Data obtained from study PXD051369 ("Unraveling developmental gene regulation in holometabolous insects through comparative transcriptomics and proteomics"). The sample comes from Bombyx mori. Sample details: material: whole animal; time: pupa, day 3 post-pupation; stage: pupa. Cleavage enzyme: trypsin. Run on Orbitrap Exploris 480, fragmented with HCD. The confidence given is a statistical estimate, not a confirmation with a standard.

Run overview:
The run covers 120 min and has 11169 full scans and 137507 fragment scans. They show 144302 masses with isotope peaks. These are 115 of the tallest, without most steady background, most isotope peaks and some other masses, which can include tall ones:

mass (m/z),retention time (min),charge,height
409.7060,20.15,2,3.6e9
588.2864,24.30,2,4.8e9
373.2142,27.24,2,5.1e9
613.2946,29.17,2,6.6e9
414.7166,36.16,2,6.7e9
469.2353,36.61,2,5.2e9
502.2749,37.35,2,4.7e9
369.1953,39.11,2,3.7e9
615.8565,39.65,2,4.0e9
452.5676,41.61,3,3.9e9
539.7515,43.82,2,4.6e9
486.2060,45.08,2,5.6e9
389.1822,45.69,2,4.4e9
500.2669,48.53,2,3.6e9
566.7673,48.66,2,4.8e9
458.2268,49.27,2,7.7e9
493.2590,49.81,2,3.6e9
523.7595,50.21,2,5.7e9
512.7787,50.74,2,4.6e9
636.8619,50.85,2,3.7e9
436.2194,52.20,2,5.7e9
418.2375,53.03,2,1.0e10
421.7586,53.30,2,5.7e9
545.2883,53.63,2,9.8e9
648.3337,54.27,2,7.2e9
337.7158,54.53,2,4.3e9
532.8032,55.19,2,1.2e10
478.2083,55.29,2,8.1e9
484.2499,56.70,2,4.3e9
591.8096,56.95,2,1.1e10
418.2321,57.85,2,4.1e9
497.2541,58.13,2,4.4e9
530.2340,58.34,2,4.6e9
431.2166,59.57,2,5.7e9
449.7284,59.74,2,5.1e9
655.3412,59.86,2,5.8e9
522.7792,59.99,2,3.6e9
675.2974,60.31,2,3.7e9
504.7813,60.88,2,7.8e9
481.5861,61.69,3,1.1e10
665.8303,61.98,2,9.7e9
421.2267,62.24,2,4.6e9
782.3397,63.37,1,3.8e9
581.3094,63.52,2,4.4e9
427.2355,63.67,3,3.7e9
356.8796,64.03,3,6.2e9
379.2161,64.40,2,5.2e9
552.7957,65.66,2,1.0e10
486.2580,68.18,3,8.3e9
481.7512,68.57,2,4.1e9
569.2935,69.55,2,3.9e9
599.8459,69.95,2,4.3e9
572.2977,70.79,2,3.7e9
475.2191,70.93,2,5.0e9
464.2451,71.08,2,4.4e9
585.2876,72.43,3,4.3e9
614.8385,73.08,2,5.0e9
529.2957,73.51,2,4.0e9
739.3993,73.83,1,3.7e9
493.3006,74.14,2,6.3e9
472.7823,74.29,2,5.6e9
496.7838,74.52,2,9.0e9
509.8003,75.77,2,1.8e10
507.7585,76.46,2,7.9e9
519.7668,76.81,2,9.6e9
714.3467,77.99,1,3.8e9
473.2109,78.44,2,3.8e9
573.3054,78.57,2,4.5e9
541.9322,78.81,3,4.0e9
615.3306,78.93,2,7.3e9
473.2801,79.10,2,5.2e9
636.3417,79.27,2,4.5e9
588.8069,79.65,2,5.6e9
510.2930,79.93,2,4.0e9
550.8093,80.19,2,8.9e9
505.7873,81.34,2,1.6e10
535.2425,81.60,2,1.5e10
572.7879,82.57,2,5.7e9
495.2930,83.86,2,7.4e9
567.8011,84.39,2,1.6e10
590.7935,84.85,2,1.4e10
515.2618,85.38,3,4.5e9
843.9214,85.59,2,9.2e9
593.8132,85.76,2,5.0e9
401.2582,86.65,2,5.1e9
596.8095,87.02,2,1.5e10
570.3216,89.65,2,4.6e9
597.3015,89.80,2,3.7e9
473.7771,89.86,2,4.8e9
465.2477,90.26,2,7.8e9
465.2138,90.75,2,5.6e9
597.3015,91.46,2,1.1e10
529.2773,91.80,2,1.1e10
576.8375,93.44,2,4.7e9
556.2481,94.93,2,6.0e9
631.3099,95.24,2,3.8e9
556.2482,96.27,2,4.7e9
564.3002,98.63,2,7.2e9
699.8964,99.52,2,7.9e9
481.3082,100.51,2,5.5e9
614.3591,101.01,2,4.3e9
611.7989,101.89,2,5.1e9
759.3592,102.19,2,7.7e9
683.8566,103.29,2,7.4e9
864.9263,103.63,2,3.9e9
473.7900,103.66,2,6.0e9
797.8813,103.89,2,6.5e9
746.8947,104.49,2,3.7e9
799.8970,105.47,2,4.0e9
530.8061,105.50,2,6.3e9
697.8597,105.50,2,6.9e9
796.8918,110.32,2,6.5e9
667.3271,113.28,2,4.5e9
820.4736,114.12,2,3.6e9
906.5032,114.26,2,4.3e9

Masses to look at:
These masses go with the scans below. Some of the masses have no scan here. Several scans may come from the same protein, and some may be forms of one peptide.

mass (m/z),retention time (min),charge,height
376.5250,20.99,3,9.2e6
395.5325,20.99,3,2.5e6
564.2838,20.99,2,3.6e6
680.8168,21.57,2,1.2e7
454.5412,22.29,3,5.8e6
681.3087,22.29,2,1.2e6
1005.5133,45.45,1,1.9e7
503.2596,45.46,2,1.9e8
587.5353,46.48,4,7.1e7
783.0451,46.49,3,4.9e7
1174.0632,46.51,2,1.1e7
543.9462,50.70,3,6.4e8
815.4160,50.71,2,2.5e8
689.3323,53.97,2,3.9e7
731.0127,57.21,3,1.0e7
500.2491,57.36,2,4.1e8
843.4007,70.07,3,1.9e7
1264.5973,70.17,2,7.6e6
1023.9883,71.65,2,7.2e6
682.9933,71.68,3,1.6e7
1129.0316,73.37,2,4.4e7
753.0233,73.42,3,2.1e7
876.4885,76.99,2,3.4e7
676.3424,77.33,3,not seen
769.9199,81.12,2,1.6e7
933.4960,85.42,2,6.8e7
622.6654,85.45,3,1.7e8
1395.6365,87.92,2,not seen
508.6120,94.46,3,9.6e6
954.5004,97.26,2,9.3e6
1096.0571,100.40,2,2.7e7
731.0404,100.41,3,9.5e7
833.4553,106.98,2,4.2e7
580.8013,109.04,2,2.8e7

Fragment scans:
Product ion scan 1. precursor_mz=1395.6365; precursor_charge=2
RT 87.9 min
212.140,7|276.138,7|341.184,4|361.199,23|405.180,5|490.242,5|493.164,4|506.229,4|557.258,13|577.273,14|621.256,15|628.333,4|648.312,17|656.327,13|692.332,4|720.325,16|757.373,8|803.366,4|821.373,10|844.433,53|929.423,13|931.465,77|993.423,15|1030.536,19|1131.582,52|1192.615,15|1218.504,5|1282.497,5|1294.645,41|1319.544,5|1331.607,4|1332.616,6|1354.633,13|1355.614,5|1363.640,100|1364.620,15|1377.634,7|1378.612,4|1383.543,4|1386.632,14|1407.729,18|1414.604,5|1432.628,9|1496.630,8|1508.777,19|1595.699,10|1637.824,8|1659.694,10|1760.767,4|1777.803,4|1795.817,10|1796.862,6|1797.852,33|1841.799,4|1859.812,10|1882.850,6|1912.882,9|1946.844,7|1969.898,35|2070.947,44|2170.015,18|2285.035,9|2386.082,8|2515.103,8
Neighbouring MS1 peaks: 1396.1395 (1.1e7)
Ranking:
* KM[Oxidation]ETDVTGDC[Carbamidomethyl]ETLYTVSPVASEWR (confident, 99%)
Source protein: Vitellogenin (VG, Q27309)
Ions assigned:
m/z 361.199: y2
m/z 490.242: y3
m/z 577.273: y4
m/z 648.312: y5
m/z 844.433: y7
m/z 931.465: y8
m/z 1030.536: y9
m/z 1131.582: y10
m/z 1294.645: y11
m/z 1407.729: y12
m/z 1508.777: y13
m/z 1637.824: y14
m/z 1797.852: y15
m/z 1912.882: y16
m/z 1969.898: y17
m/z 2070.947: y18
m/z 2170.015: y19
m/z 2285.035: y20
m/z 2386.082: y21
m/z 276.138: b2
m/z 405.180: b3
m/z 506.229: b4
m/z 621.256: b5
m/z 720.325: b6
m/z 821.373: b7
m/z 993.423: b9
m/z 1282.497: b11
m/z 1383.543: b12
m/z 1496.630: b13
m/z 1659.694: b14
m/z 1859.812: b16
m/z 1946.844: b17
m/z 212.140: b2-CH4SO
m/z 341.184: b3-CH4SO
m/z 557.258: b5-CH4SO
m/z 656.327: b6-CH4SO
m/z 757.373: b7-CH4SO
m/z 803.366: b7-H2O
m/z 929.423: b9-CH4SO
m/z 1218.504: b11-CH4SO
m/z 1319.544: b12-CH4SO
m/z 1432.628: b13-CH4SO
m/z 1595.699: b14-CH4SO
m/z 1795.817: b16-CH4SO
m/z 1841.799: b16-H2O
m/z 1882.850: b17-CH4SO
m/z 692.332: a6
m/z 1363.640: p-CH4SO(2+)
m/z 1386.632: p-H2O(2+)
m/z 493.164: internal M[Oxidation]ETD

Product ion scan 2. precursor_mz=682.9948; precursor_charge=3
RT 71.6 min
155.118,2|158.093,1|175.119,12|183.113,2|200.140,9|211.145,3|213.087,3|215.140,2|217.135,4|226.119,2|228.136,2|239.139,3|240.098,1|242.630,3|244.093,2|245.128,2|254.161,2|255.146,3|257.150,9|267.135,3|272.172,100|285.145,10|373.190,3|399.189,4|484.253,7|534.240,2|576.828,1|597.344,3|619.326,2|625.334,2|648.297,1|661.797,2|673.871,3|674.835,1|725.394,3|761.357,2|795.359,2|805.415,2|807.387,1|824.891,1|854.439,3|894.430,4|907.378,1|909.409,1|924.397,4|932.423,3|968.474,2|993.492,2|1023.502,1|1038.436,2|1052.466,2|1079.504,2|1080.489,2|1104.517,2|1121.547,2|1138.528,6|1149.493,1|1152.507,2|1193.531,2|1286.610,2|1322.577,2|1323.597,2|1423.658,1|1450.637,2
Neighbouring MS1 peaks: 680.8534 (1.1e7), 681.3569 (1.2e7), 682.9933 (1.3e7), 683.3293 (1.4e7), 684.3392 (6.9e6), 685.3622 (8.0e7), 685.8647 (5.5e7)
Ranking:
* [Acetyl]-LENPQHGNFNEQLPDPR (fairly confident, 85%)
Source protein: Vitellogenin (VG, Q27309)
Ions assigned:
m/z 175.119: y1
m/z 272.172: y2
m/z 484.253: y4
m/z 242.630: y4(2+)
m/z 597.344: y5
m/z 725.394: y6
m/z 854.439: y7
m/z 968.474: y8
m/z 1286.610: y11
m/z 824.891: y14(2+)
m/z 285.145: b2
m/z 399.189: b3
m/z 761.357: b6
m/z 932.423: b8
m/z 1079.504: b9
m/z 1193.531: b10
m/z 1322.577: b11
m/z 661.797: b11(2+)
m/z 1450.637: b12
m/z 158.093: y1-NH3
m/z 254.161: y2-H2O
m/z 255.146: y2-NH3
m/z 267.135: b2-H2O
m/z 257.150: a2
m/z 211.145: internal LP
m/z 213.087: internal PD
m/z 226.119: internal PQ
m/z 244.093: internal EN
m/z 534.240: internal PQHGN

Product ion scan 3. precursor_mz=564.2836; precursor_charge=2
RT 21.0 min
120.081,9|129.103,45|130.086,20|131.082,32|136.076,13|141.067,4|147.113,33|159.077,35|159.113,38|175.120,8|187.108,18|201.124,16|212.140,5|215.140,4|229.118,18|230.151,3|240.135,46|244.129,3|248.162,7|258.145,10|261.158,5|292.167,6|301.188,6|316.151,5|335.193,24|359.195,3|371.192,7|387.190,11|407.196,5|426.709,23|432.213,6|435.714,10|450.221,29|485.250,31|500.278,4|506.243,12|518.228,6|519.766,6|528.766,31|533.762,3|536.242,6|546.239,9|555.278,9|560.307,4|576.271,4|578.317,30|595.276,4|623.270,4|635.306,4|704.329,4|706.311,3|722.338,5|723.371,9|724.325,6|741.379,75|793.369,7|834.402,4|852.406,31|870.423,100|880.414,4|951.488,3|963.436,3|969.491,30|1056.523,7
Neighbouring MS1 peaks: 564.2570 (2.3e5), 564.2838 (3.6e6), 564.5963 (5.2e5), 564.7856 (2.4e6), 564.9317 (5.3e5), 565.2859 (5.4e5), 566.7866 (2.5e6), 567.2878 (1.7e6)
Ranking:
* ASVEYKDSTK (confident, 99%)
Source protein: a variant or close relative of Vitellogenin (VG, Q27309)
Ions assigned:
m/z 147.113: y1
m/z 248.162: y2
m/z 335.193: y3
m/z 450.221: y4
m/z 578.317: y5
m/z 741.379: y6
m/z 371.192: y6(2+)
m/z 870.423: y7
m/z 435.714: y7(2+)
m/z 969.491: y8
m/z 485.250: y8(2+)
m/z 1056.523: y9
m/z 528.766: y9(2+)
m/z 159.077: b2
m/z 258.145: b3
m/z 387.190: b4
m/z 793.369: b7
m/z 880.414: b8
m/z 129.103: y1-H2O
m/z 130.086: y1-NH3
m/z 432.213: y4-H2O
m/z 560.307: y5-H2O
m/z 723.371: y6-H2O
m/z 852.406: y7-H2O
m/z 426.709: y7-H2O(2+)
m/z 951.488: y8-H2O
m/z 519.766: y9-H2O(2+)
m/z 141.067: b2-H2O
m/z 240.135: b3-H2O
m/z 963.436: b9-H2O
m/z 131.082: a2
m/z 230.151: a3
m/z 359.195: a4
m/z 555.278: p-H2O(2+)
m/z 159.113: internal SV-CO
m/z 187.108: internal SV
m/z 201.124: internal VE-CO
m/z 229.118: internal VE
m/z 244.129: internal KD
m/z 292.167: internal YK
m/z 316.151: internal SVE
m/z 407.196: internal YKD
m/z 136.076: Y immonium

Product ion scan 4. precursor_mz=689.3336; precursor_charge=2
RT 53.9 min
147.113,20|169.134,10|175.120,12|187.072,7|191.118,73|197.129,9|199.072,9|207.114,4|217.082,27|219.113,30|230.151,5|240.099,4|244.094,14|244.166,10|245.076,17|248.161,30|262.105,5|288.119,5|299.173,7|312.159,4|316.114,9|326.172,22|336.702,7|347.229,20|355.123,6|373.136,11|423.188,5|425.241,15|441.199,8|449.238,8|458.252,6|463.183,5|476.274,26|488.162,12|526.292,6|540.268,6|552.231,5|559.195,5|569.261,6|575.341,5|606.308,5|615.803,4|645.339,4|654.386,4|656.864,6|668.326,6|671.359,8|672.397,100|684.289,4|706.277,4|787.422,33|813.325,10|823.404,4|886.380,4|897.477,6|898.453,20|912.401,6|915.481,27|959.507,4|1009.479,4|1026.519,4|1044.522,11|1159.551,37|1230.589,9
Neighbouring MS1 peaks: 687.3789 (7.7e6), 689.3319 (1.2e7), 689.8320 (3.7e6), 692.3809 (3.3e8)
Ranking:
* FAN[Deamidated]EQDPVEVTK (confident, 99%)
Source protein: Vitellogenin (VG, Q27309)
Ions assigned:
m/z 147.113: y1
m/z 248.161: y2
m/z 347.229: y3
m/z 476.274: y4
m/z 575.341: y5
m/z 672.397: y6
m/z 336.702: y6(2+)
m/z 787.422: y7
m/z 915.481: y8
m/z 1044.522: y9
m/z 1159.551: y10
m/z 1230.589: y11
m/z 615.803: y11(2+)
m/z 219.113: b2
m/z 463.183: b4
m/z 706.277: b6
m/z 230.151: y2-H2O
m/z 654.386: y6-H2O
m/z 897.477: y8-H2O
m/z 898.453: y8-NH3
m/z 449.238: y8-H2O(2+)
m/z 1026.519: y9-H2O
m/z 191.118: a2
m/z 169.134: internal PV-CO
m/z 187.072: internal AN[Deamidated]
m/z 197.129: internal PV
m/z 217.082: internal N[Deamidated]E-CO
m/z 244.094: internal QD
m/z 245.076: internal N[Deamidated]E
m/z 312.159: internal DPV
m/z 316.114: internal AN[Deamidated]E
m/z 326.172: internal PVE
m/z 373.136: internal N[Deamidated]EQ
m/z 425.241: internal PVEV
m/z 441.199: internal DPVE
m/z 488.162: internal N[Deamidated]EQD
m/z 526.292: internal PVEVT

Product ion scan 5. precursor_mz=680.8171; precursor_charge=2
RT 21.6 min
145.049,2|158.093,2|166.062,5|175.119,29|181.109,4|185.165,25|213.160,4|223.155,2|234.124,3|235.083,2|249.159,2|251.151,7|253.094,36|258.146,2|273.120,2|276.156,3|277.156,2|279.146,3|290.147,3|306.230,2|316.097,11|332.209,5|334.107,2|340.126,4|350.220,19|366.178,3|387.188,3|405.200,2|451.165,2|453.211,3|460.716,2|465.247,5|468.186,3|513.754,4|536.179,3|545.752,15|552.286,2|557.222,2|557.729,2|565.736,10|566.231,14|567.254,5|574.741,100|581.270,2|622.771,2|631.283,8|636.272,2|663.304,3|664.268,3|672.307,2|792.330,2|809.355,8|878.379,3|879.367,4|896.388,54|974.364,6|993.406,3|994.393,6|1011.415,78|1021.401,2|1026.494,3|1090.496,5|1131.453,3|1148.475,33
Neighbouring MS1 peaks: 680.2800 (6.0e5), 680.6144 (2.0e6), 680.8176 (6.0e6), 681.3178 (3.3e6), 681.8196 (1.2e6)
Ranking:
* VIHDSQNNYDR (confident, 99%)
Source protein: Vitellogenin (VG, Q27309)
Ions assigned:
m/z 175.119: y1
m/z 290.147: y2
m/z 453.211: y3
m/z 567.254: y4
m/z 809.355: y6
m/z 896.388: y7
m/z 1011.415: y8
m/z 1148.475: y9
m/z 574.741: y9(2+)
m/z 631.283: y10(2+)
m/z 213.160: b2
m/z 350.220: b3
m/z 465.247: b4
m/z 158.093: y1-NH3
m/z 273.120: y2-NH3
m/z 664.268: y5-NH3
m/z 792.330: y6-NH3
m/z 878.379: y7-H2O
m/z 879.367: y7-NH3
m/z 993.406: y8-H2O
m/z 994.393: y8-NH3
m/z 1131.453: y9-NH3
m/z 565.736: y9-H2O(2+)
m/z 566.231: y9-NH3(2+)
m/z 622.771: y10-NH3(2+)
m/z 332.209: b3-H2O
m/z 185.165: a2
m/z 672.307: p-NH3(2+)
m/z 223.155: internal IH-CO
m/z 251.151: internal IH
m/z 253.094: internal HD
m/z 340.126: internal HDS
m/z 366.178: internal IHD
m/z 468.186: internal HDSQ

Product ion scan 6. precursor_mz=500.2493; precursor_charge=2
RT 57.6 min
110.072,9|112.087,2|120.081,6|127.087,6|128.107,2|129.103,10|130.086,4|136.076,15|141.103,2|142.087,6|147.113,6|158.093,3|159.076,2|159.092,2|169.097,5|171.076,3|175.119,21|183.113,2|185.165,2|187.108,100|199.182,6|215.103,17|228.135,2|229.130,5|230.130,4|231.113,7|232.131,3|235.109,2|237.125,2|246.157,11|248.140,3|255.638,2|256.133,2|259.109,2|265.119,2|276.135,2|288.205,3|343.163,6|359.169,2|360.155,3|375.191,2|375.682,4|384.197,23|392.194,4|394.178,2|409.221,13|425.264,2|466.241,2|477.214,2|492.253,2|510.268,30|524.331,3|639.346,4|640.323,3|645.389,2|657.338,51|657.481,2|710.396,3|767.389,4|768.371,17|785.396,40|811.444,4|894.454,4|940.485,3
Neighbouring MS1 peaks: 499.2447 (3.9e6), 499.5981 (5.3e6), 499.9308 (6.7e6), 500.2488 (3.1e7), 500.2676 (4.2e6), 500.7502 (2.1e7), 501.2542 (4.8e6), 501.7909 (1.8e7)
Ranking:
* DVQFTYAR (confident, 99%)
Source protein: a variant or close relative of Vitellogenin (VG, Q27309)
Ions assigned:
m/z 175.119: y1
m/z 246.157: y2
m/z 409.221: y3
m/z 510.268: y4
m/z 255.638: y4(2+)
m/z 657.338: y5
m/z 785.396: y6
m/z 215.103: b2
m/z 343.163: b3
m/z 158.093: y1-NH3
m/z 229.130: y2-NH3
m/z 392.194: y3-NH3
m/z 492.253: y4-H2O
m/z 767.389: y6-H2O
m/z 768.371: y6-NH3
m/z 384.197: y6-H2O(2+)
m/z 187.108: a2
m/z 228.135: internal VQ
m/z 235.109: internal YA
m/z 237.125: internal TY-CO
m/z 248.140: internal QF-CO
m/z 265.119: internal TY
m/z 276.135: internal QF
m/z 112.087: R-NH3 immonium
m/z 120.081: F immonium
m/z 136.076: Y immonium

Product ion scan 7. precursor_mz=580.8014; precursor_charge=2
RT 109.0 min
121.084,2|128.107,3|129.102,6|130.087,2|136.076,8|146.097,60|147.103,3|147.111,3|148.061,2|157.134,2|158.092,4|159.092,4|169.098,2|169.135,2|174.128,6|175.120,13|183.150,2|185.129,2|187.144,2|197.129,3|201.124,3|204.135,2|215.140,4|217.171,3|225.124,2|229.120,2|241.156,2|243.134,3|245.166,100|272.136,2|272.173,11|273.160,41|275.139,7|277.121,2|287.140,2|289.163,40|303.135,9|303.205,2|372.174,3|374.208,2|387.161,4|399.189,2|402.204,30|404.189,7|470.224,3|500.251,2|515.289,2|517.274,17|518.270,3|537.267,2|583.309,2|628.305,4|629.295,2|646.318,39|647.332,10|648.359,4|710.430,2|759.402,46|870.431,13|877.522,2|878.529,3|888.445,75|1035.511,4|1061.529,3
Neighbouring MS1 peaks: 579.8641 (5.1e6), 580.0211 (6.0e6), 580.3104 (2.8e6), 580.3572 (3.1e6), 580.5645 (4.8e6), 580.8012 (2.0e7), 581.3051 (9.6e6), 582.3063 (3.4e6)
Ranking:
* [Delta:H(2)C(2)]-VFEIEIDGGR (fairly confident, 85%)
Source protein: Vitellogenin (VG, Q27309)
Ions assigned:
m/z 175.120: y1
m/z 289.163: y3
m/z 404.189: y4
m/z 517.274: y5
m/z 646.318: y6
m/z 759.402: y7
m/z 888.445: y8
m/z 1035.511: y9
m/z 273.160: b2
m/z 402.204: b3
m/z 515.289: b4
m/z 158.092: y1-NH3
m/z 272.136: y3-NH3
m/z 387.161: y4-NH3
m/z 500.251: y5-NH3
m/z 628.305: y6-H2O
m/z 629.295: y6-NH3
m/z 870.431: y8-H2O
m/z 245.166: a2
m/z 374.208: a3
m/z 201.124: internal ID-CO
m/z 215.140: internal EI-CO
m/z 225.124: internal EI-H2O
m/z 229.120: internal ID
m/z 243.134: internal EI
m/z 277.121: internal FE
m/z 372.174: internal EIE

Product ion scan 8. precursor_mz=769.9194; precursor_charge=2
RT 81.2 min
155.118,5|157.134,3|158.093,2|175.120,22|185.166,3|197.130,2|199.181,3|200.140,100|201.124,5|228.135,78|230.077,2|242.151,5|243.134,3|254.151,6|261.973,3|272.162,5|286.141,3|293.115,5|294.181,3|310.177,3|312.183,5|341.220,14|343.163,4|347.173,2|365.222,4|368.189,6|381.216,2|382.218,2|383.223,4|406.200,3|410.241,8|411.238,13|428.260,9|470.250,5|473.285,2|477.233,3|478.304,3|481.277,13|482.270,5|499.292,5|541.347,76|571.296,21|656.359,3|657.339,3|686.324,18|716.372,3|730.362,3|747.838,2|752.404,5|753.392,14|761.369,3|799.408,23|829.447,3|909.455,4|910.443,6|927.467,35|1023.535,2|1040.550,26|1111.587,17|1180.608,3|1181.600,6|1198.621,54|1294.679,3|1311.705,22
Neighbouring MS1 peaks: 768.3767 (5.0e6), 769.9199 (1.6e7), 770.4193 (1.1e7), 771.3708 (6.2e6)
Ranking:
* [Carbamidomethyl]-GLISALQLDTSAHR (leaning, 70%)
Source protein: Vitellogenin (VG, Q27309), if the peptide is right
Ions assigned:
m/z 175.120: y1
m/z 312.183: y2
m/z 470.250: y4
m/z 571.296: y5
m/z 686.324: y6
m/z 799.408: y7
m/z 927.467: y8
m/z 1040.550: y9
m/z 1111.587: y10
m/z 1198.621: y11
m/z 1311.705: y12
m/z 656.359: y12(2+)
m/z 228.135: b2
m/z 341.220: b3
m/z 499.292: b5
m/z 158.093: y1-NH3
m/z 909.455: y8-H2O
m/z 910.443: y8-NH3
m/z 1180.608: y11-H2O
m/z 1181.600: y11-NH3
m/z 1294.679: y12-NH3
m/z 410.241: b4-H2O
m/z 481.277: b5-H2O
m/z 200.140: a2
m/z 201.124: internal IS
m/z 242.151: internal LQ
m/z 254.151: internal ISA-H2O
m/z 272.162: internal ISA

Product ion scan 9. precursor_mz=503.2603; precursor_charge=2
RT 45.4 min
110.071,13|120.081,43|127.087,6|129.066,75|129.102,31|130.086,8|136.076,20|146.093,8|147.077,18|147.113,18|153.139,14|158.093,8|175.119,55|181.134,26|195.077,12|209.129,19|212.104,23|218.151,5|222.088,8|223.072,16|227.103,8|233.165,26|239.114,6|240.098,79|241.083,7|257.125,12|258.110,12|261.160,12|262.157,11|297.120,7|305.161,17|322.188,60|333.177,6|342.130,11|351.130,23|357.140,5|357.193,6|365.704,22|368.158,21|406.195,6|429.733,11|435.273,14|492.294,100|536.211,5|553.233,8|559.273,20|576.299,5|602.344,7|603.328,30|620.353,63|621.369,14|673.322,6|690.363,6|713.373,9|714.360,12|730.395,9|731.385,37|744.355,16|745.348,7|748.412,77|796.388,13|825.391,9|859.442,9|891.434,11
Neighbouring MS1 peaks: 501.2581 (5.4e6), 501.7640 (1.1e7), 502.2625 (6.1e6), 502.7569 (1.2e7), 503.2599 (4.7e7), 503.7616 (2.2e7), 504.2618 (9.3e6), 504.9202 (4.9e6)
Ranking:
* EQQQGLFR (confident, 99%)
Source protein: Vitellogenin (VG, Q27309)
Ions assigned:
m/z 175.119: y1
m/z 322.188: y2
m/z 435.273: y3
m/z 492.294: y4
m/z 620.353: y5
m/z 748.412: y6
m/z 258.110: b2
m/z 158.093: y1-NH3
m/z 305.161: y2-NH3
m/z 603.328: y5-NH3
m/z 731.385: y6-NH3
m/z 859.442: y7-NH3
m/z 240.098: b2-H2O
m/z 241.083: b2-NH3
m/z 368.158: b3-H2O
m/z 553.233: b5-H2O
m/z 233.165: internal LF-CO
m/z 257.125: internal QQ
m/z 261.160: internal LF
m/z 120.081: F immonium

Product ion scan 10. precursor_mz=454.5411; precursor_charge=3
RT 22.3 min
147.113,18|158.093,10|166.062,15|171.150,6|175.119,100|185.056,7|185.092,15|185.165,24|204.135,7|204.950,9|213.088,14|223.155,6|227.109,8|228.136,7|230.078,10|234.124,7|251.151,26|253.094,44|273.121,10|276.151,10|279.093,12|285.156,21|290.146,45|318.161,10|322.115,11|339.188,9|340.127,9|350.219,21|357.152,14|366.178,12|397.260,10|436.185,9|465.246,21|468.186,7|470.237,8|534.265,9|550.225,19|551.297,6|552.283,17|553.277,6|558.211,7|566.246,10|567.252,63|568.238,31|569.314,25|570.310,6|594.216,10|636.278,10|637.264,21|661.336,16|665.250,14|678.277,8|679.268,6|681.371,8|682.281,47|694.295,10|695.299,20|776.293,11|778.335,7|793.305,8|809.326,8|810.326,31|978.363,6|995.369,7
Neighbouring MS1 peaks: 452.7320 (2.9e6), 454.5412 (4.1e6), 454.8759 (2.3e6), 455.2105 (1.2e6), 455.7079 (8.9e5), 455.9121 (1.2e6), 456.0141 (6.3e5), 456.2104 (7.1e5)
Compared with scan 5, this peptide measures about 0.98 Da heavier. The peaks in common include scan 5's b3, b4, y1, y2 and y4.
Ranking:
* VIHDSQN[Deamidated]NYDR (fairly confident, 90%)
* VIHDSQNN[Deamidated]YDR (doubtful, 10%)
Source protein: Vitellogenin (VG, Q27309)
Ions assigned, assuming the first:
m/z 175.119: y1
m/z 290.146: y2
m/z 227.109: y3(2+)
m/z 567.252: y4
m/z 682.281: y5
m/z 350.219: b3
m/z 465.246: b4
m/z 552.283: b5
m/z 158.093: y1-NH3
m/z 273.121: y2-NH3
m/z 436.185: y3-NH3
m/z 550.225: y4-NH3
m/z 665.250: y5-NH3
m/z 793.305: y6-NH3
m/z 995.369: y8-NH3
m/z 534.265: b5-H2O
m/z 778.335: b7-NH3
m/z 185.165: a2
m/z 223.155: internal IH-CO
m/z 230.078: internal N[Deamidated]N
m/z 251.151: internal IH
m/z 253.094: internal HD
m/z 322.115: internal HDS-H2O
m/z 340.127: internal HDS
m/z 366.178: internal IHD
m/z 468.186: internal HDSQ

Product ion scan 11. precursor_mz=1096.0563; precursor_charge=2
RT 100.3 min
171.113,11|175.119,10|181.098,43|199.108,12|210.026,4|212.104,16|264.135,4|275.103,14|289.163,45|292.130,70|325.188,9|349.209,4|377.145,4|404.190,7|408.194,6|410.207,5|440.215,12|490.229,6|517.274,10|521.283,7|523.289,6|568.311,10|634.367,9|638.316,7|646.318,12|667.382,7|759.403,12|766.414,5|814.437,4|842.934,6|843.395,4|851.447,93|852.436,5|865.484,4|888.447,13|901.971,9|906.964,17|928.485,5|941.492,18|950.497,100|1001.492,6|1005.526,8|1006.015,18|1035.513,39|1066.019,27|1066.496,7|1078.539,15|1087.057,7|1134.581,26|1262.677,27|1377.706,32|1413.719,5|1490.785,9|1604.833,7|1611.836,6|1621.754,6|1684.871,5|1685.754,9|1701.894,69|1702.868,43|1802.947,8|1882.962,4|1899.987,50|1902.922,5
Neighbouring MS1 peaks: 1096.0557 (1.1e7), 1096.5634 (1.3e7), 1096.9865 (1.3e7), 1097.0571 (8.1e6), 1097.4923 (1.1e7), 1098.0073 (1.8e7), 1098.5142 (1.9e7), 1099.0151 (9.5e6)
Against scan 7, this peptide measures about 1030.51 Da heavier. Shared peaks include that scan's y1, y3, y4, y5, y6, y7, y8 and y9.
Ranking:
* YQPTPNIDKVFEIEIDGGR (confident, 99%)
Source protein: Vitellogenin (VG, Q27309)
Ions assigned:
m/z 175.119: y1
m/z 289.163: y3
m/z 404.190: y4
m/z 517.274: y5
m/z 646.318: y6
m/z 759.403: y7
m/z 888.447: y8
m/z 1035.513: y9
m/z 1134.581: y10
m/z 1262.677: y11
m/z 1377.706: y12
m/z 1490.785: y13
m/z 1604.833: y14
m/z 1701.894: y15
m/z 851.447: y15(2+)
m/z 1802.947: y16
m/z 901.971: y16(2+)
m/z 1899.987: y17
m/z 950.497: y17(2+)
m/z 292.130: b2
m/z 490.229: b4
m/z 1684.871: y15-NH3
m/z 842.934: y15-NH3(2+)
m/z 1882.962: y17-NH3
m/z 941.492: y17-H2O(2+)
m/z 1005.526: y18-H2O(2+)
m/z 1006.015: y18-NH3(2+)
m/z 275.103: b2-NH3
m/z 264.135: a2
m/z 1087.057: p-H2O(2+)
m/z 171.113: internal PT-CO
m/z 181.098: internal PT-H2O
m/z 199.108: internal PT
m/z 212.104: internal PN
m/z 325.188: internal PNI
m/z 410.207: internal PTPN
m/z 440.215: internal PNID
m/z 523.289: internal PTPNI
m/z 568.311: internal PNIDK
m/z 638.316: internal PTPNID
m/z 667.382: internal PNIDKV

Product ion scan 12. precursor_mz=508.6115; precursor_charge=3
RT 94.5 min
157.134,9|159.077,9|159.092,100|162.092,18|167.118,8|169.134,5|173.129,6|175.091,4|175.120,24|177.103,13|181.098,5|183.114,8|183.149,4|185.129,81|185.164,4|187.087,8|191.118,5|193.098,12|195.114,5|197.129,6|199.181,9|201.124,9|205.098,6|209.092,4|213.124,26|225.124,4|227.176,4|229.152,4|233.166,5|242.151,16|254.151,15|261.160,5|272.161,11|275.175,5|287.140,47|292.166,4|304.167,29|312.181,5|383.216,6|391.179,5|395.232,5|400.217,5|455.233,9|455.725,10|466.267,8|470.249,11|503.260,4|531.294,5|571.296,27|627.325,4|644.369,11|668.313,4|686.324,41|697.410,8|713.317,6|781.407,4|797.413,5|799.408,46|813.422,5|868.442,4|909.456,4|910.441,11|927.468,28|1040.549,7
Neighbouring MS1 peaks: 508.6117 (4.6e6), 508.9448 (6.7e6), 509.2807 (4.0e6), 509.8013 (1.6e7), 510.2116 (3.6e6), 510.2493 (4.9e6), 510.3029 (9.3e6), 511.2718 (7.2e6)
Ranking:
* [Acetyl]-GLISALQLDTSAHR (leaning, 80%)
Source protein: Vitellogenin (VG, Q27309), if the peptide is right
Ions assigned:
m/z 175.120: y1
m/z 312.181: y2
m/z 383.216: y3
m/z 470.249: y4
m/z 571.296: y5
m/z 686.324: y6
m/z 799.408: y7
m/z 927.468: y8
m/z 1040.549: y9
m/z 213.124: b2
m/z 668.313: y6-H2O
m/z 909.456: y8-H2O
m/z 910.441: y8-NH3
m/z 455.233: y8-H2O(2+)
m/z 455.725: y8-NH3(2+)
m/z 195.114: b2-H2O
m/z 395.232: b4-H2O
m/z 466.267: b5-H2O
m/z 185.129: a2
m/z 159.077: internal SA
m/z 173.129: internal IS-CO
m/z 183.114: internal IS-H2O
m/z 199.181: internal LI-CO
m/z 201.124: internal IS
m/z 227.176: internal LI
m/z 242.151: internal LQ
m/z 254.151: internal ISA-H2O
m/z 272.161: internal ISA
m/z 400.217: internal SALQ

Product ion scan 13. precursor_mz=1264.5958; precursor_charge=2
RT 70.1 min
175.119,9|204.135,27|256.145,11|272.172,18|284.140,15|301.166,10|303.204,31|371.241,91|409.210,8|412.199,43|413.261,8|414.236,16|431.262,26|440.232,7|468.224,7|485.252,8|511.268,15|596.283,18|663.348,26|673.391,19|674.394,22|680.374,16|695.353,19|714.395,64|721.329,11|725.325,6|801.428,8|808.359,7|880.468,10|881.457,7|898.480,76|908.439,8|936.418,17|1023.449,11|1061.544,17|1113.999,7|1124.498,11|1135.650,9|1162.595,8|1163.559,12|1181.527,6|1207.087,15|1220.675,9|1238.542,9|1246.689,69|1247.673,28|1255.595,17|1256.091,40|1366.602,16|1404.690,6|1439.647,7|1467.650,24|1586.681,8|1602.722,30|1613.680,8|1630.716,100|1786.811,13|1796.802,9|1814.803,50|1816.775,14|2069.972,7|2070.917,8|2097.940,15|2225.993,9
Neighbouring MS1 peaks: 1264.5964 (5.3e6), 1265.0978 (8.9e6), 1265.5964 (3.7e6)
Ranking:
* DRFSSQSQSTGGQTYPSPWQVGK (confident, 99%)
Source protein: Vitellogenin (VG, Q27309)
Ions assigned:
m/z 204.135: y2
m/z 303.204: y3
m/z 431.262: y4
m/z 714.395: y6
m/z 801.428: y7
m/z 898.480: y8
m/z 1061.544: y9
m/z 1162.595: y10
m/z 1404.690: y13
m/z 1207.087: y22(2+)
m/z 721.329: b6
m/z 808.359: b7
m/z 936.418: b8
m/z 1023.449: b9
m/z 1124.498: b10
m/z 1181.527: b11
m/z 1238.542: b12
m/z 1366.602: b13
m/z 1467.650: b14
m/z 1630.716: b15
m/z 1814.803: b17
m/z 2097.940: b19
m/z 2225.993: b20
m/z 414.236: y4-NH3
m/z 880.468: y8-H2O
m/z 881.457: y8-NH3
m/z 725.325: b14-H2O(2+)
m/z 1613.680: b15-NH3
m/z 1796.802: b17-H2O
m/z 1439.647: a14
m/z 1602.722: a15
m/z 1786.811: a17
m/z 1255.595: p-H2O(2+)
m/z 1256.091: p-NH3(2+)
m/z 256.145: internal PW-CO
m/z 284.140: internal PW
m/z 412.199: internal PWQ
m/z 468.224: internal PSPW
m/z 511.268: internal PWQV
m/z 596.283: internal PSPWQ
m/z 695.353: internal PSPWQV

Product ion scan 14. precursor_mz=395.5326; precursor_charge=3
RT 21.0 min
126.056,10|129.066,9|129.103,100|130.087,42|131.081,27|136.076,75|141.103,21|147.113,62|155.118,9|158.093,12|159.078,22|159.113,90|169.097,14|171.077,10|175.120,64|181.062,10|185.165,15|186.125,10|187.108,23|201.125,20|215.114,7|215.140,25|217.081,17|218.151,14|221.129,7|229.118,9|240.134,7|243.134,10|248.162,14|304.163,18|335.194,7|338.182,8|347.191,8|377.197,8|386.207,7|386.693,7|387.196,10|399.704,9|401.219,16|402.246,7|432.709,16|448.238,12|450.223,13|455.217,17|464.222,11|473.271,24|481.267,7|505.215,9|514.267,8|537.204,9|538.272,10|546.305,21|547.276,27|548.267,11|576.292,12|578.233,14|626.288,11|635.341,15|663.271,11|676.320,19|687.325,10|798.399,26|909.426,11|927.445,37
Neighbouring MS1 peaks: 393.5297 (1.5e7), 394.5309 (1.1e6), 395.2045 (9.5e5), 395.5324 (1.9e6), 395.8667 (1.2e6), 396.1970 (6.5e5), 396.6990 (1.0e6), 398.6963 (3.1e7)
Compared with scan 3, the neutral mass is about 57.02 Da heavier. The peaks in common include that scan's b2, y1, y2, y3 and y4. Shifted by that mass, divided by the ion's charge: that scan's y5 to 635.341, y6 to 798.399, y6(2+) to 399.704, y7 to 927.445, y7(2+) to 464.222.
Ranking:
* ASVEYK[Carbamidomethyl]DSTK (leaning, 75%)
Source protein: a variant or close relative of Vitellogenin (VG, Q27309), if the peptide is right
Ions assigned:
m/z 147.113: y1
m/z 248.162: y2
m/z 335.194: y3
m/z 450.223: y4
m/z 635.341: y5
m/z 798.399: y6
m/z 399.704: y6(2+)
m/z 927.445: y7
m/z 464.222: y7(2+)
m/z 159.078: b2
m/z 129.103: y1-H2O
m/z 130.087: y1-NH3
m/z 909.426: y7-H2O
m/z 455.217: y7-H2O(2+)
m/z 548.267: y9-H2O(2+)
m/z 240.134: b3-H2O
m/z 131.081: a2
m/z 136.076: Y immonium

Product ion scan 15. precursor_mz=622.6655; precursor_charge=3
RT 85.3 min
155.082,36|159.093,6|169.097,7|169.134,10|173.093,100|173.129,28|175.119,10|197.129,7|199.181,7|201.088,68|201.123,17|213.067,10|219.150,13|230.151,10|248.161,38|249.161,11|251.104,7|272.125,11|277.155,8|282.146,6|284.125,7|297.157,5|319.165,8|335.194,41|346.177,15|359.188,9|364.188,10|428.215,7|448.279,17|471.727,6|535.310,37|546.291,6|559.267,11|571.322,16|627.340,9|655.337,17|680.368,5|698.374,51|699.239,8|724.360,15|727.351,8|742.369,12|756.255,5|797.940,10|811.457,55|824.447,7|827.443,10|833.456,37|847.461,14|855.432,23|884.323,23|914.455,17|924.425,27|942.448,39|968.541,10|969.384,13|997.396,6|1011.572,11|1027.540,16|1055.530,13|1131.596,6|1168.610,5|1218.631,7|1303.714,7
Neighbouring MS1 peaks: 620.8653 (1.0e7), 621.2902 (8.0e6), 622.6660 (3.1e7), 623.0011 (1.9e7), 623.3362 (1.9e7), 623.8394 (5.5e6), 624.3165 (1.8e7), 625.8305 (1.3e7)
Ranking:
* AEAMRPAQSILYSLSTK (confident, 99%)
Source protein: a variant or close relative of Vitellogenin (VG, Q27309)
Ions assigned:
m/z 248.161: y2
m/z 335.194: y3
m/z 448.279: y4
m/z 535.310: y5
m/z 698.374: y6
m/z 811.457: y7
m/z 1011.572: y9
m/z 797.940: y14(2+)
m/z 833.456: y15(2+)
m/z 201.088: b2
m/z 272.125: b3
m/z 559.267: b5
m/z 727.351: b7
m/z 428.215: b8(2+)
m/z 942.448: b9
m/z 471.727: b9(2+)
m/z 1055.530: b10
m/z 1168.610: b11
m/z 230.151: y2-H2O
m/z 159.093: y3-H2O(2+)
m/z 680.368: y6-H2O
m/z 824.447: y15-H2O(2+)
m/z 173.093: a2
m/z 914.455: a9
m/z 1027.540: a10
m/z 169.097: internal PA
m/z 173.129: internal SI-CO
m/z 201.123: internal SI
m/z 249.161: internal LY-CO
m/z 251.104: internal YS
m/z 277.155: internal LY
m/z 297.157: internal PAQ
m/z 346.177: internal LYS-H2O
m/z 359.188: internal AMR
m/z 364.188: internal LYS

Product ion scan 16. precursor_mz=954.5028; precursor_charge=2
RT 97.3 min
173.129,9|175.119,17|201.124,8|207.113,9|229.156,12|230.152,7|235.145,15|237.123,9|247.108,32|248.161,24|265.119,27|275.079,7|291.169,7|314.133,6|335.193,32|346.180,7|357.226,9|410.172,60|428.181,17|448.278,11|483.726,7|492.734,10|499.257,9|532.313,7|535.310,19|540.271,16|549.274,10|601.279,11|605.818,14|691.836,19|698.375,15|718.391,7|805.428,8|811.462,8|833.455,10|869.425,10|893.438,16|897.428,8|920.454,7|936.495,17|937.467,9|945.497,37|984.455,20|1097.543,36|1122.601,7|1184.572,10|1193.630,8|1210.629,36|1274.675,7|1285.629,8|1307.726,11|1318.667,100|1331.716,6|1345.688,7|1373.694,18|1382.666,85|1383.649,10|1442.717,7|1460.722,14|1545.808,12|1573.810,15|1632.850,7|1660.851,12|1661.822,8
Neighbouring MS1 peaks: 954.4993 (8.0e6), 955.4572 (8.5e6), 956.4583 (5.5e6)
Against scan 15, the neutral mass is about 42.02 Da heavier. Shared peaks include that scan's y2, y3, y4, y5, y6, y7 and y15(2+). Shifted by that mass, divided by the ion's charge: that scan's b3 to 314.133, b5 to 601.279, b9 to 984.455, b9(2+) to 492.734, b10 to 1097.543.
Ranking:
* [Acetyl]-AEAMRPAQSILYSLSTK (leaning, 75%)
Source protein: a variant or close relative of Vitellogenin (VG, Q27309), if the peptide is right
Ions assigned:
m/z 248.161: y2
m/z 335.193: y3
m/z 448.278: y4
m/z 535.310: y5
m/z 698.375: y6
m/z 811.462: y7
m/z 1307.726: y12
m/z 833.455: y15(2+)
m/z 314.133: b3
m/z 601.279: b5
m/z 897.428: b8
m/z 984.455: b9
m/z 492.734: b9(2+)
m/z 1097.543: b10
m/z 549.274: b10(2+)
m/z 1210.629: b11
m/z 605.818: b11(2+)
m/z 1373.694: b12
m/z 1460.722: b13
m/z 1573.810: b14
m/z 1660.851: b15
m/z 230.152: y2-H2O
m/z 1122.601: y10-NH3
m/z 483.726: b9-H2O(2+)
m/z 540.271: b10-H2O(2+)
m/z 1442.717: b13-H2O
m/z 1545.808: a14
m/z 1632.850: a15
m/z 945.497: p-H2O(2+)
m/z 173.129: internal SI-CO
m/z 201.124: internal SI

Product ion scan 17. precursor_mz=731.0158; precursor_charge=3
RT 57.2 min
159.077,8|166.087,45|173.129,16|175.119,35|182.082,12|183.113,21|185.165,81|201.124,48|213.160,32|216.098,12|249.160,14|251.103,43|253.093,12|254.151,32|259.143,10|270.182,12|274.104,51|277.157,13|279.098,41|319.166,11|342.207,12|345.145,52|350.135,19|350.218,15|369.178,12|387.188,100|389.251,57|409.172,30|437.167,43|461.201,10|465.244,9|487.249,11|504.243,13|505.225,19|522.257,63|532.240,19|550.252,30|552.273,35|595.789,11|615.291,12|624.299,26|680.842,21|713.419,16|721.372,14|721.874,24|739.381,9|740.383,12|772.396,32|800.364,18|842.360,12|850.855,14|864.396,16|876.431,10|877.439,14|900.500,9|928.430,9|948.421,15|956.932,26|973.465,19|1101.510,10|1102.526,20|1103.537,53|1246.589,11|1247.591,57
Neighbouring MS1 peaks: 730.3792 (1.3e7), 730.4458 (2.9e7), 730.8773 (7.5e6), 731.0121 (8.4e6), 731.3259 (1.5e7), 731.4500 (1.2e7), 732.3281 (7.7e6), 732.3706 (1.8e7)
Compared with scan 5, the neutral mass is about 830.41 Da heavier. The peaks in common include that scan's b2, b3 and b4.
Ranking:
* VIHDSQNNYDREQQQGLF (fairly confident, 90%)
Source protein: Vitellogenin (VG, Q27309)
Ions assigned:
m/z 166.087: y1
m/z 213.160: b2
m/z 350.218: b3
m/z 465.244: b4
m/z 552.273: b5
m/z 800.364: b13(2+)
m/z 864.396: b14(2+)
m/z 928.430: b15(2+)
m/z 956.932: b16(2+)
m/z 1102.526: y9-H2O
m/z 948.421: b16-NH3(2+)
m/z 185.165: a2

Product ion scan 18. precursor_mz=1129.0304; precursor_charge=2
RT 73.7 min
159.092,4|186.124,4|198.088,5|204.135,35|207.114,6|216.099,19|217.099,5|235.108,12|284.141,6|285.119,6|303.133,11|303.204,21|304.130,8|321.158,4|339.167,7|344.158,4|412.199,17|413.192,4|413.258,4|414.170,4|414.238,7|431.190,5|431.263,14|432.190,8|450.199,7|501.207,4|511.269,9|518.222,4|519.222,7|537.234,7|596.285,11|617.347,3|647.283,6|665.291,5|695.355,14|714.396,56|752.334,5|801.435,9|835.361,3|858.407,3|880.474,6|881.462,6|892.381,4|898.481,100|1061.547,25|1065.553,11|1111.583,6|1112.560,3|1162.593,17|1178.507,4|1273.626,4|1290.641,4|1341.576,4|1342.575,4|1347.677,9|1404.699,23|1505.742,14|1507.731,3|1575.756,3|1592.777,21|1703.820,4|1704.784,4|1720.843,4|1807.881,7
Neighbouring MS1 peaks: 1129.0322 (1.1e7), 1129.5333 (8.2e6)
Relative to scan 13, the neutral mass is about 271.13 Da lighter. The peaks in common include scan 13's y3, y4, y6, y7, y8, y9, y10 and y13. Shifted by that mass: that scan's b6 to 450.199 (b4 here), b7 to 537.234 (b5 here), b8 to 665.291 (b6 here).
Ranking:
* FSSQSQSTGGQTYPSPWQVGK (confident, 99%)
Source protein: Vitellogenin (VG, Q27309)
Ions assigned:
m/z 204.135: y2
m/z 303.204: y3
m/z 431.263: y4
m/z 617.347: y5
m/z 714.396: y6
m/z 801.435: y7
m/z 898.481: y8
m/z 1061.547: y9
m/z 1162.593: y10
m/z 1290.641: y11
m/z 1347.677: y12
m/z 1404.699: y13
m/z 1505.742: y14
m/z 1592.777: y15
m/z 1720.843: y16
m/z 1807.881: y17
m/z 235.108: b2
m/z 450.199: b4
m/z 537.234: b5
m/z 665.291: b6
m/z 186.124: y2-H2O
m/z 414.238: y4-NH3
m/z 880.474: y8-H2O
m/z 881.462: y8-NH3
m/z 1273.626: y11-NH3
m/z 1575.756: y15-NH3
m/z 1703.820: y16-NH3
m/z 217.099: b2-H2O
m/z 304.130: b3-H2O
m/z 432.190: b4-H2O
m/z 519.222: b5-H2O
m/z 647.283: b6-H2O
m/z 835.361: b8-H2O
m/z 892.381: b9-H2O
m/z 1178.507: b12-H2O
m/z 1341.576: b13-H2O
m/z 1342.575: b13-NH3
m/z 207.114: a2
m/z 198.088: internal SQ-H2O
m/z 216.099: internal SQ
m/z 284.141: internal PW
m/z 285.119: internal SSQ-H2O
m/z 303.133: internal SSQ
m/z 344.158: internal QSQ
m/z 412.199: internal PWQ
m/z 431.190: internal SQSQ
m/z 511.269: internal PWQV
m/z 596.285: internal PSPWQ
m/z 695.355: internal PSPWQV
m/z 159.092: W immonium

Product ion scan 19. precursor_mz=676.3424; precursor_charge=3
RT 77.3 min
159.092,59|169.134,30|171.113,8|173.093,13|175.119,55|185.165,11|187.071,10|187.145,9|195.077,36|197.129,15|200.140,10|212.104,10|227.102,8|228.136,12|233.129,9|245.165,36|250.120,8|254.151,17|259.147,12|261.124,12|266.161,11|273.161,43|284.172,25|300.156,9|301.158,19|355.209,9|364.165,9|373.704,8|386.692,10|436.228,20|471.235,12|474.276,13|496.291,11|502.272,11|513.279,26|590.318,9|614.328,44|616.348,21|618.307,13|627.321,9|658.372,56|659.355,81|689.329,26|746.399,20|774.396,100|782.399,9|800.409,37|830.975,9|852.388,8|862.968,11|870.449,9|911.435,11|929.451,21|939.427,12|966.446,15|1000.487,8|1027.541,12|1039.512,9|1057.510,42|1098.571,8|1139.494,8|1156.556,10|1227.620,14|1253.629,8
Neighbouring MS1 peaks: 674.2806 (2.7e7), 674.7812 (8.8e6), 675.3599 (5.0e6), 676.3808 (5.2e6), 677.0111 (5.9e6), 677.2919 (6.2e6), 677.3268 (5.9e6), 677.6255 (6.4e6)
Ranking:
* VAYHFGVPVGAEWTGTAHK (confident, 99%)
Source protein: Vitellogenin (VG, Q27309)
Ions assigned:
m/z 284.172: y2
m/z 355.209: y3
m/z 513.279: y5
m/z 614.328: y6
m/z 800.409: y7
m/z 929.451: y8
m/z 1000.487: y9
m/z 1057.510: y10
m/z 1253.629: y12
m/z 627.321: y12(2+)
m/z 171.113: b2
m/z 471.235: b4
m/z 618.307: b5
m/z 774.396: b7
m/z 436.228: b8(2+)
m/z 1027.541: b10
m/z 1098.571: b11
m/z 1227.620: b12
m/z 266.161: y2-H2O
m/z 782.399: y7-H2O
m/z 911.435: y8-H2O
m/z 746.399: a7
m/z 169.134: internal VP-CO
m/z 173.093: internal TA
m/z 197.129: internal VP
m/z 228.136: internal VGA
m/z 254.151: internal GVP
m/z 159.092: W immonium

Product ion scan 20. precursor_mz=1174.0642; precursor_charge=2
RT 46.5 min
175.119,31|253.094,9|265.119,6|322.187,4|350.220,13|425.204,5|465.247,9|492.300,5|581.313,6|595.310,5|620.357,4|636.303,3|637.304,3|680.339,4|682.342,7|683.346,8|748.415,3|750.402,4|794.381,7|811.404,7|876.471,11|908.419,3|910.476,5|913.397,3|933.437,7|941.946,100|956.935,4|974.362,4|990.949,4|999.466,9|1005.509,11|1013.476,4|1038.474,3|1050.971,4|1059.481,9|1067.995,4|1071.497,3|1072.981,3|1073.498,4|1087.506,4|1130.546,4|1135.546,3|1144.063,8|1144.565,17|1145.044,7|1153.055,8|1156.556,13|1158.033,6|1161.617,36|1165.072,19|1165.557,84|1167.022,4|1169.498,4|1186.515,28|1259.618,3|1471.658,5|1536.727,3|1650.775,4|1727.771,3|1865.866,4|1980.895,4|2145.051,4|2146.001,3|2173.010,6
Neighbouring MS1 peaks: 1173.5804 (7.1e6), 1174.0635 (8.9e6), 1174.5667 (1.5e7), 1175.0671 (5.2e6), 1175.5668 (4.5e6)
Relative to scan 17, this peptide measures about 156.09 Da heavier. Shared peaks include that scan's b3, b4 and b16(2+).
Ranking:
* VIHDSQNNYDREQQQGLFR (confident, 99%)
Source protein: Vitellogenin (VG, Q27309)
Ions assigned:
m/z 175.119: y1
m/z 322.187: y2
m/z 492.300: y4
m/z 620.357: y5
m/z 748.415: y6
m/z 876.471: y7
m/z 1005.509: y8
m/z 1161.617: y9
m/z 581.313: y9(2+)
m/z 941.946: y15(2+)
m/z 999.466: y16(2+)
m/z 1067.995: y17(2+)
m/z 350.220: b3
m/z 465.247: b4
m/z 680.339: b6
m/z 794.381: b7
m/z 908.419: b8
m/z 1071.497: b9
m/z 1186.515: b10
m/z 1471.658: b12
m/z 1727.771: b14
m/z 956.935: b16(2+)
m/z 1013.476: b17(2+)
m/z 2173.010: b18
m/z 1259.618: y10-NH3
m/z 1536.727: y12-NH3
m/z 1650.775: y13-NH3
m/z 1865.866: y15-NH3
m/z 933.437: y15-NH3(2+)
m/z 1980.895: y16-NH3
m/z 990.949: y16-NH3(2+)
m/z 1059.481: y17-NH3(2+)
m/z 1169.498: b10-NH3
m/z 1165.072: p-H2O(2+)
m/z 1165.557: p-NH3(2+)
m/z 253.094: internal HD

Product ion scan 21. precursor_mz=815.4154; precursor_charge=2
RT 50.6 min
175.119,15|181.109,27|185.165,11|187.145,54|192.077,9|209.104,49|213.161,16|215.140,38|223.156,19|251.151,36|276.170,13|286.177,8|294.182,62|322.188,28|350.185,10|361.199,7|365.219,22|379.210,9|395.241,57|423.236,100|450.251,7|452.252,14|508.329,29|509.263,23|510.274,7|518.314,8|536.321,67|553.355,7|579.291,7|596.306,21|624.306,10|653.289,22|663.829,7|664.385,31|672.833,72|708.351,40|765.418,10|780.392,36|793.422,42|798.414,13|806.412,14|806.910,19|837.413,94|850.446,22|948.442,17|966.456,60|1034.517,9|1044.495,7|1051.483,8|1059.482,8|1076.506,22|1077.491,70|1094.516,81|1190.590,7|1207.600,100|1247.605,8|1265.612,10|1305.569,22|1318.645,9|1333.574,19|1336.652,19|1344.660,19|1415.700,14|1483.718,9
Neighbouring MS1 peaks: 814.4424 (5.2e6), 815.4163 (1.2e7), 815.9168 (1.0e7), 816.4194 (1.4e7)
Ranking:
* TLAHLQEGPSSGSAFK (confident, 99%)
Source protein: Vitellogenin (VG, Q27309)
Ions assigned:
m/z 294.182: y2
m/z 365.219: y3
m/z 452.252: y4
m/z 596.306: y6
m/z 780.392: y8
m/z 837.413: y9
m/z 966.456: y10
m/z 1094.516: y11
m/z 1207.600: y12
m/z 1344.660: y13
m/z 672.833: y13(2+)
m/z 1415.700: y14
m/z 708.351: y14(2+)
m/z 215.140: b2
m/z 286.177: b3
m/z 423.236: b4
m/z 536.321: b5
m/z 664.385: b6
m/z 793.422: b7
m/z 850.446: b8
m/z 1265.612: b13
m/z 1336.652: b14
m/z 1483.718: b15
m/z 276.170: y2-H2O
m/z 948.442: y10-H2O
m/z 1076.506: y11-H2O
m/z 1077.491: y11-NH3
m/z 663.829: y13-H2O(2+)
m/z 518.314: b5-H2O
m/z 1247.605: b13-H2O
m/z 624.306: b13-H2O(2+)
m/z 1318.645: b14-H2O
m/z 187.145: a2
m/z 395.241: a4
m/z 508.329: a5
m/z 806.412: p-H2O(2+)
m/z 806.910: p-NH3(2+)
m/z 181.109: internal AH-CO
m/z 209.104: internal AH
m/z 223.156: internal HL-CO
m/z 251.151: internal HL
m/z 322.188: internal LAH
m/z 379.210: internal HLQ
m/z 450.251: internal AHLQ

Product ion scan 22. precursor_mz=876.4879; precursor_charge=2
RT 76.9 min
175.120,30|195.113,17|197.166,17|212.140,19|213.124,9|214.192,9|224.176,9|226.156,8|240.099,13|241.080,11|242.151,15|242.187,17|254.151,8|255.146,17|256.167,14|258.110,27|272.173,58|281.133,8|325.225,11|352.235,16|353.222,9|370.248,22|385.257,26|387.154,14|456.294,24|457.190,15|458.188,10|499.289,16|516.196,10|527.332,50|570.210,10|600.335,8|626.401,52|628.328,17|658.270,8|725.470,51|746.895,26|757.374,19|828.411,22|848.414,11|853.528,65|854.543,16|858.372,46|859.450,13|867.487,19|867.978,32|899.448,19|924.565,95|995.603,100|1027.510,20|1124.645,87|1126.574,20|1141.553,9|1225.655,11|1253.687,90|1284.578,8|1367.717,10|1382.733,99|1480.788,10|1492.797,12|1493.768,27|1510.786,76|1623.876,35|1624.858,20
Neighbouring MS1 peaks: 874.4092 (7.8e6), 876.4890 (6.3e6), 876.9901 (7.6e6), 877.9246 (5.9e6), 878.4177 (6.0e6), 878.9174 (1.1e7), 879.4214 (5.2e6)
Ranking:
* KIQEEEAAQVVAALPR (confident, 99%)
Source protein: a variant or close relative of Vitellogenin (VG, Q27309)
Ions assigned:
m/z 175.120: y1
m/z 272.173: y2
m/z 385.257: y3
m/z 456.294: y4
m/z 527.332: y5
m/z 626.401: y6
m/z 725.470: y7
m/z 853.528: y8
m/z 924.565: y9
m/z 995.603: y10
m/z 1124.645: y11
m/z 1253.687: y12
m/z 1382.733: y13
m/z 1510.786: y14
m/z 1623.876: y15
m/z 242.187: b2
m/z 370.248: b3
m/z 499.289: b4
m/z 628.328: b5
m/z 757.374: b6
m/z 828.411: b7
m/z 899.448: b8
m/z 1027.510: b9
m/z 1126.574: b10
m/z 1225.655: b11
m/z 1367.717: b13
m/z 255.146: y2-NH3
m/z 1493.768: y14-NH3
m/z 746.895: y14-H2O(2+)
m/z 224.176: b2-H2O
m/z 352.235: b3-H2O
m/z 353.222: b3-NH3
m/z 214.192: a2
m/z 600.335: a5
m/z 867.487: p-H2O(2+)
m/z 867.978: p-NH3(2+)
m/z 240.099: internal QE-H2O
m/z 242.151: internal IQ
m/z 256.167: internal AAL
m/z 258.110: internal QE
m/z 387.154: internal QEE
m/z 516.196: internal QEEE

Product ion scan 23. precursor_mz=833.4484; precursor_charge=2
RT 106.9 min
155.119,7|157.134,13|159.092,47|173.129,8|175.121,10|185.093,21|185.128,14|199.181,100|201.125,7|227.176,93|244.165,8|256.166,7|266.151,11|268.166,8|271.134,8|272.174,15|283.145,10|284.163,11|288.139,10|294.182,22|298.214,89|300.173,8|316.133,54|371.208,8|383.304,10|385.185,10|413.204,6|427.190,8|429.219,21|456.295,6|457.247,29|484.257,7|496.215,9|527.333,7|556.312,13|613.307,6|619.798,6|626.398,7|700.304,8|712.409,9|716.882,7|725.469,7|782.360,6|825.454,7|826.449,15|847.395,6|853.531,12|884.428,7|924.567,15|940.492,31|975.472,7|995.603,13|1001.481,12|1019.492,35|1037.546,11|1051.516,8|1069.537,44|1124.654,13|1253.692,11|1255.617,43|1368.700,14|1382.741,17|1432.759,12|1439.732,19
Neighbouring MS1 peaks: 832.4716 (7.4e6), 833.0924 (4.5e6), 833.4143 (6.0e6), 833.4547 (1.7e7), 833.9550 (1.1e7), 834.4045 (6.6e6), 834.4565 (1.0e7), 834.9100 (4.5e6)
Ranking:
* [Acetyl]-IQEEEAAQVVAALPR (tentative, 40%)
Source protein: a variant or close relative of Vitellogenin (VG, Q27309), if the peptide is right
Ions assigned:
m/z 175.121: y1
m/z 272.174: y2
m/z 456.295: y4
m/z 527.333: y5
m/z 626.398: y6
m/z 725.469: y7
m/z 853.531: y8
m/z 924.567: y9
m/z 995.603: y10
m/z 1124.654: y11
m/z 1253.692: y12
m/z 1382.741: y13
m/z 284.163: b2
m/z 413.204: b3
m/z 266.151: b2-H2O
m/z 256.166: a2

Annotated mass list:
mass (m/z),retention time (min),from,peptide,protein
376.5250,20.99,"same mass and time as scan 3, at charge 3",ASVEYKDSTK,a variant or close relative of VG
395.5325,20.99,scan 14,ASVEYK[Carbamidomethyl]DSTK (uncertain),"a variant or close relative of VG, if the peptide is right"
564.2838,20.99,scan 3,ASVEYKDSTK,a variant or close relative of VG
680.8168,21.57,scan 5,VIHDSQNNYDR,VG
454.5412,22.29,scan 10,VIHDSQN[Deamidated]NYDR (site uncertain),VG
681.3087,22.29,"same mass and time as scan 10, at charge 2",VIHDSQN[Deamidated]NYDR (site uncertain),VG
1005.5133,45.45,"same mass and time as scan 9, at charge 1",EQQQGLFR,VG
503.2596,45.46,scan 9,EQQQGLFR,VG
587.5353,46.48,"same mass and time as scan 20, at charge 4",VIHDSQNNYDREQQQGLFR,VG
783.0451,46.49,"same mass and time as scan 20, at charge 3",VIHDSQNNYDREQQQGLFR,VG
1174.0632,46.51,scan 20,VIHDSQNNYDREQQQGLFR,VG
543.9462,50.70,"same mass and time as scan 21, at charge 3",TLAHLQEGPSSGSAFK,VG
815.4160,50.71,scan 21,TLAHLQEGPSSGSAFK,VG
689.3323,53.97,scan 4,FAN[Deamidated]EQDPVEVTK,VG
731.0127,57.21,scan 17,VIHDSQNNYDREQQQGLF,VG
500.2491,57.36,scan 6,DVQFTYAR,a variant or close relative of VG
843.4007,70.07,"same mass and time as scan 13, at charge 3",DRFSSQSQSTGGQTYPSPWQVGK,VG
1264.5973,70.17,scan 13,DRFSSQSQSTGGQTYPSPWQVGK,VG
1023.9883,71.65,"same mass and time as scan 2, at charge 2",[Acetyl]-LENPQHGNFNEQLPDPR,VG
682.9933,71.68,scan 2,[Acetyl]-LENPQHGNFNEQLPDPR,VG
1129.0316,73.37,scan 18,FSSQSQSTGGQTYPSPWQVGK,VG
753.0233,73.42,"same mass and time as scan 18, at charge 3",FSSQSQSTGGQTYPSPWQVGK,VG
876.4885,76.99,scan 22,KIQEEEAAQVVAALPR,a variant or close relative of VG
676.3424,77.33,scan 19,VAYHFGVPVGAEWTGTAHK,VG
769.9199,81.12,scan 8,[Carbamidomethyl]-GLISALQLDTSAHR (uncertain),"VG, if the peptide is right"
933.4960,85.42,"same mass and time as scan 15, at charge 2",AEAMRPAQSILYSLSTK,a variant or close relative of VG
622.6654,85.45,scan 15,AEAMRPAQSILYSLSTK,a variant or close relative of VG
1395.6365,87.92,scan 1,KM[Oxidation]ETDVTGDC[Carbamidomethyl]ETLYTVSPVASEWR,VG
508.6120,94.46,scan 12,[Acetyl]-GLISALQLDTSAHR (uncertain),"VG, if the peptide is right"
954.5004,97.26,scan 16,[Acetyl]-AEAMRPAQSILYSLSTK (uncertain),"a variant or close relative of VG, if the peptide is right"
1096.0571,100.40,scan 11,YQPTPNIDKVFEIEIDGGR,VG
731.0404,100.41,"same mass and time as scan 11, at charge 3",YQPTPNIDKVFEIEIDGGR,VG
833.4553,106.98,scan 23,[Acetyl]-IQEEEAAQVVAALPR (only a guess),"a variant or close relative of VG, if the peptide is right"
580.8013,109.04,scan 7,[Delta:H(2)C(2)]-VFEIEIDGGR,VG

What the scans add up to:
- Scans 1, 2, 3, 4, 5, 6, 7, 9, 10, 11, 13, 15, 17, 18, 19, 20, 21 and 22: 17 peptides of Vitellogenin (VG, Q27309) or of its close relatives. Scans 8, 12, 14, 16 and 23 may belong here too.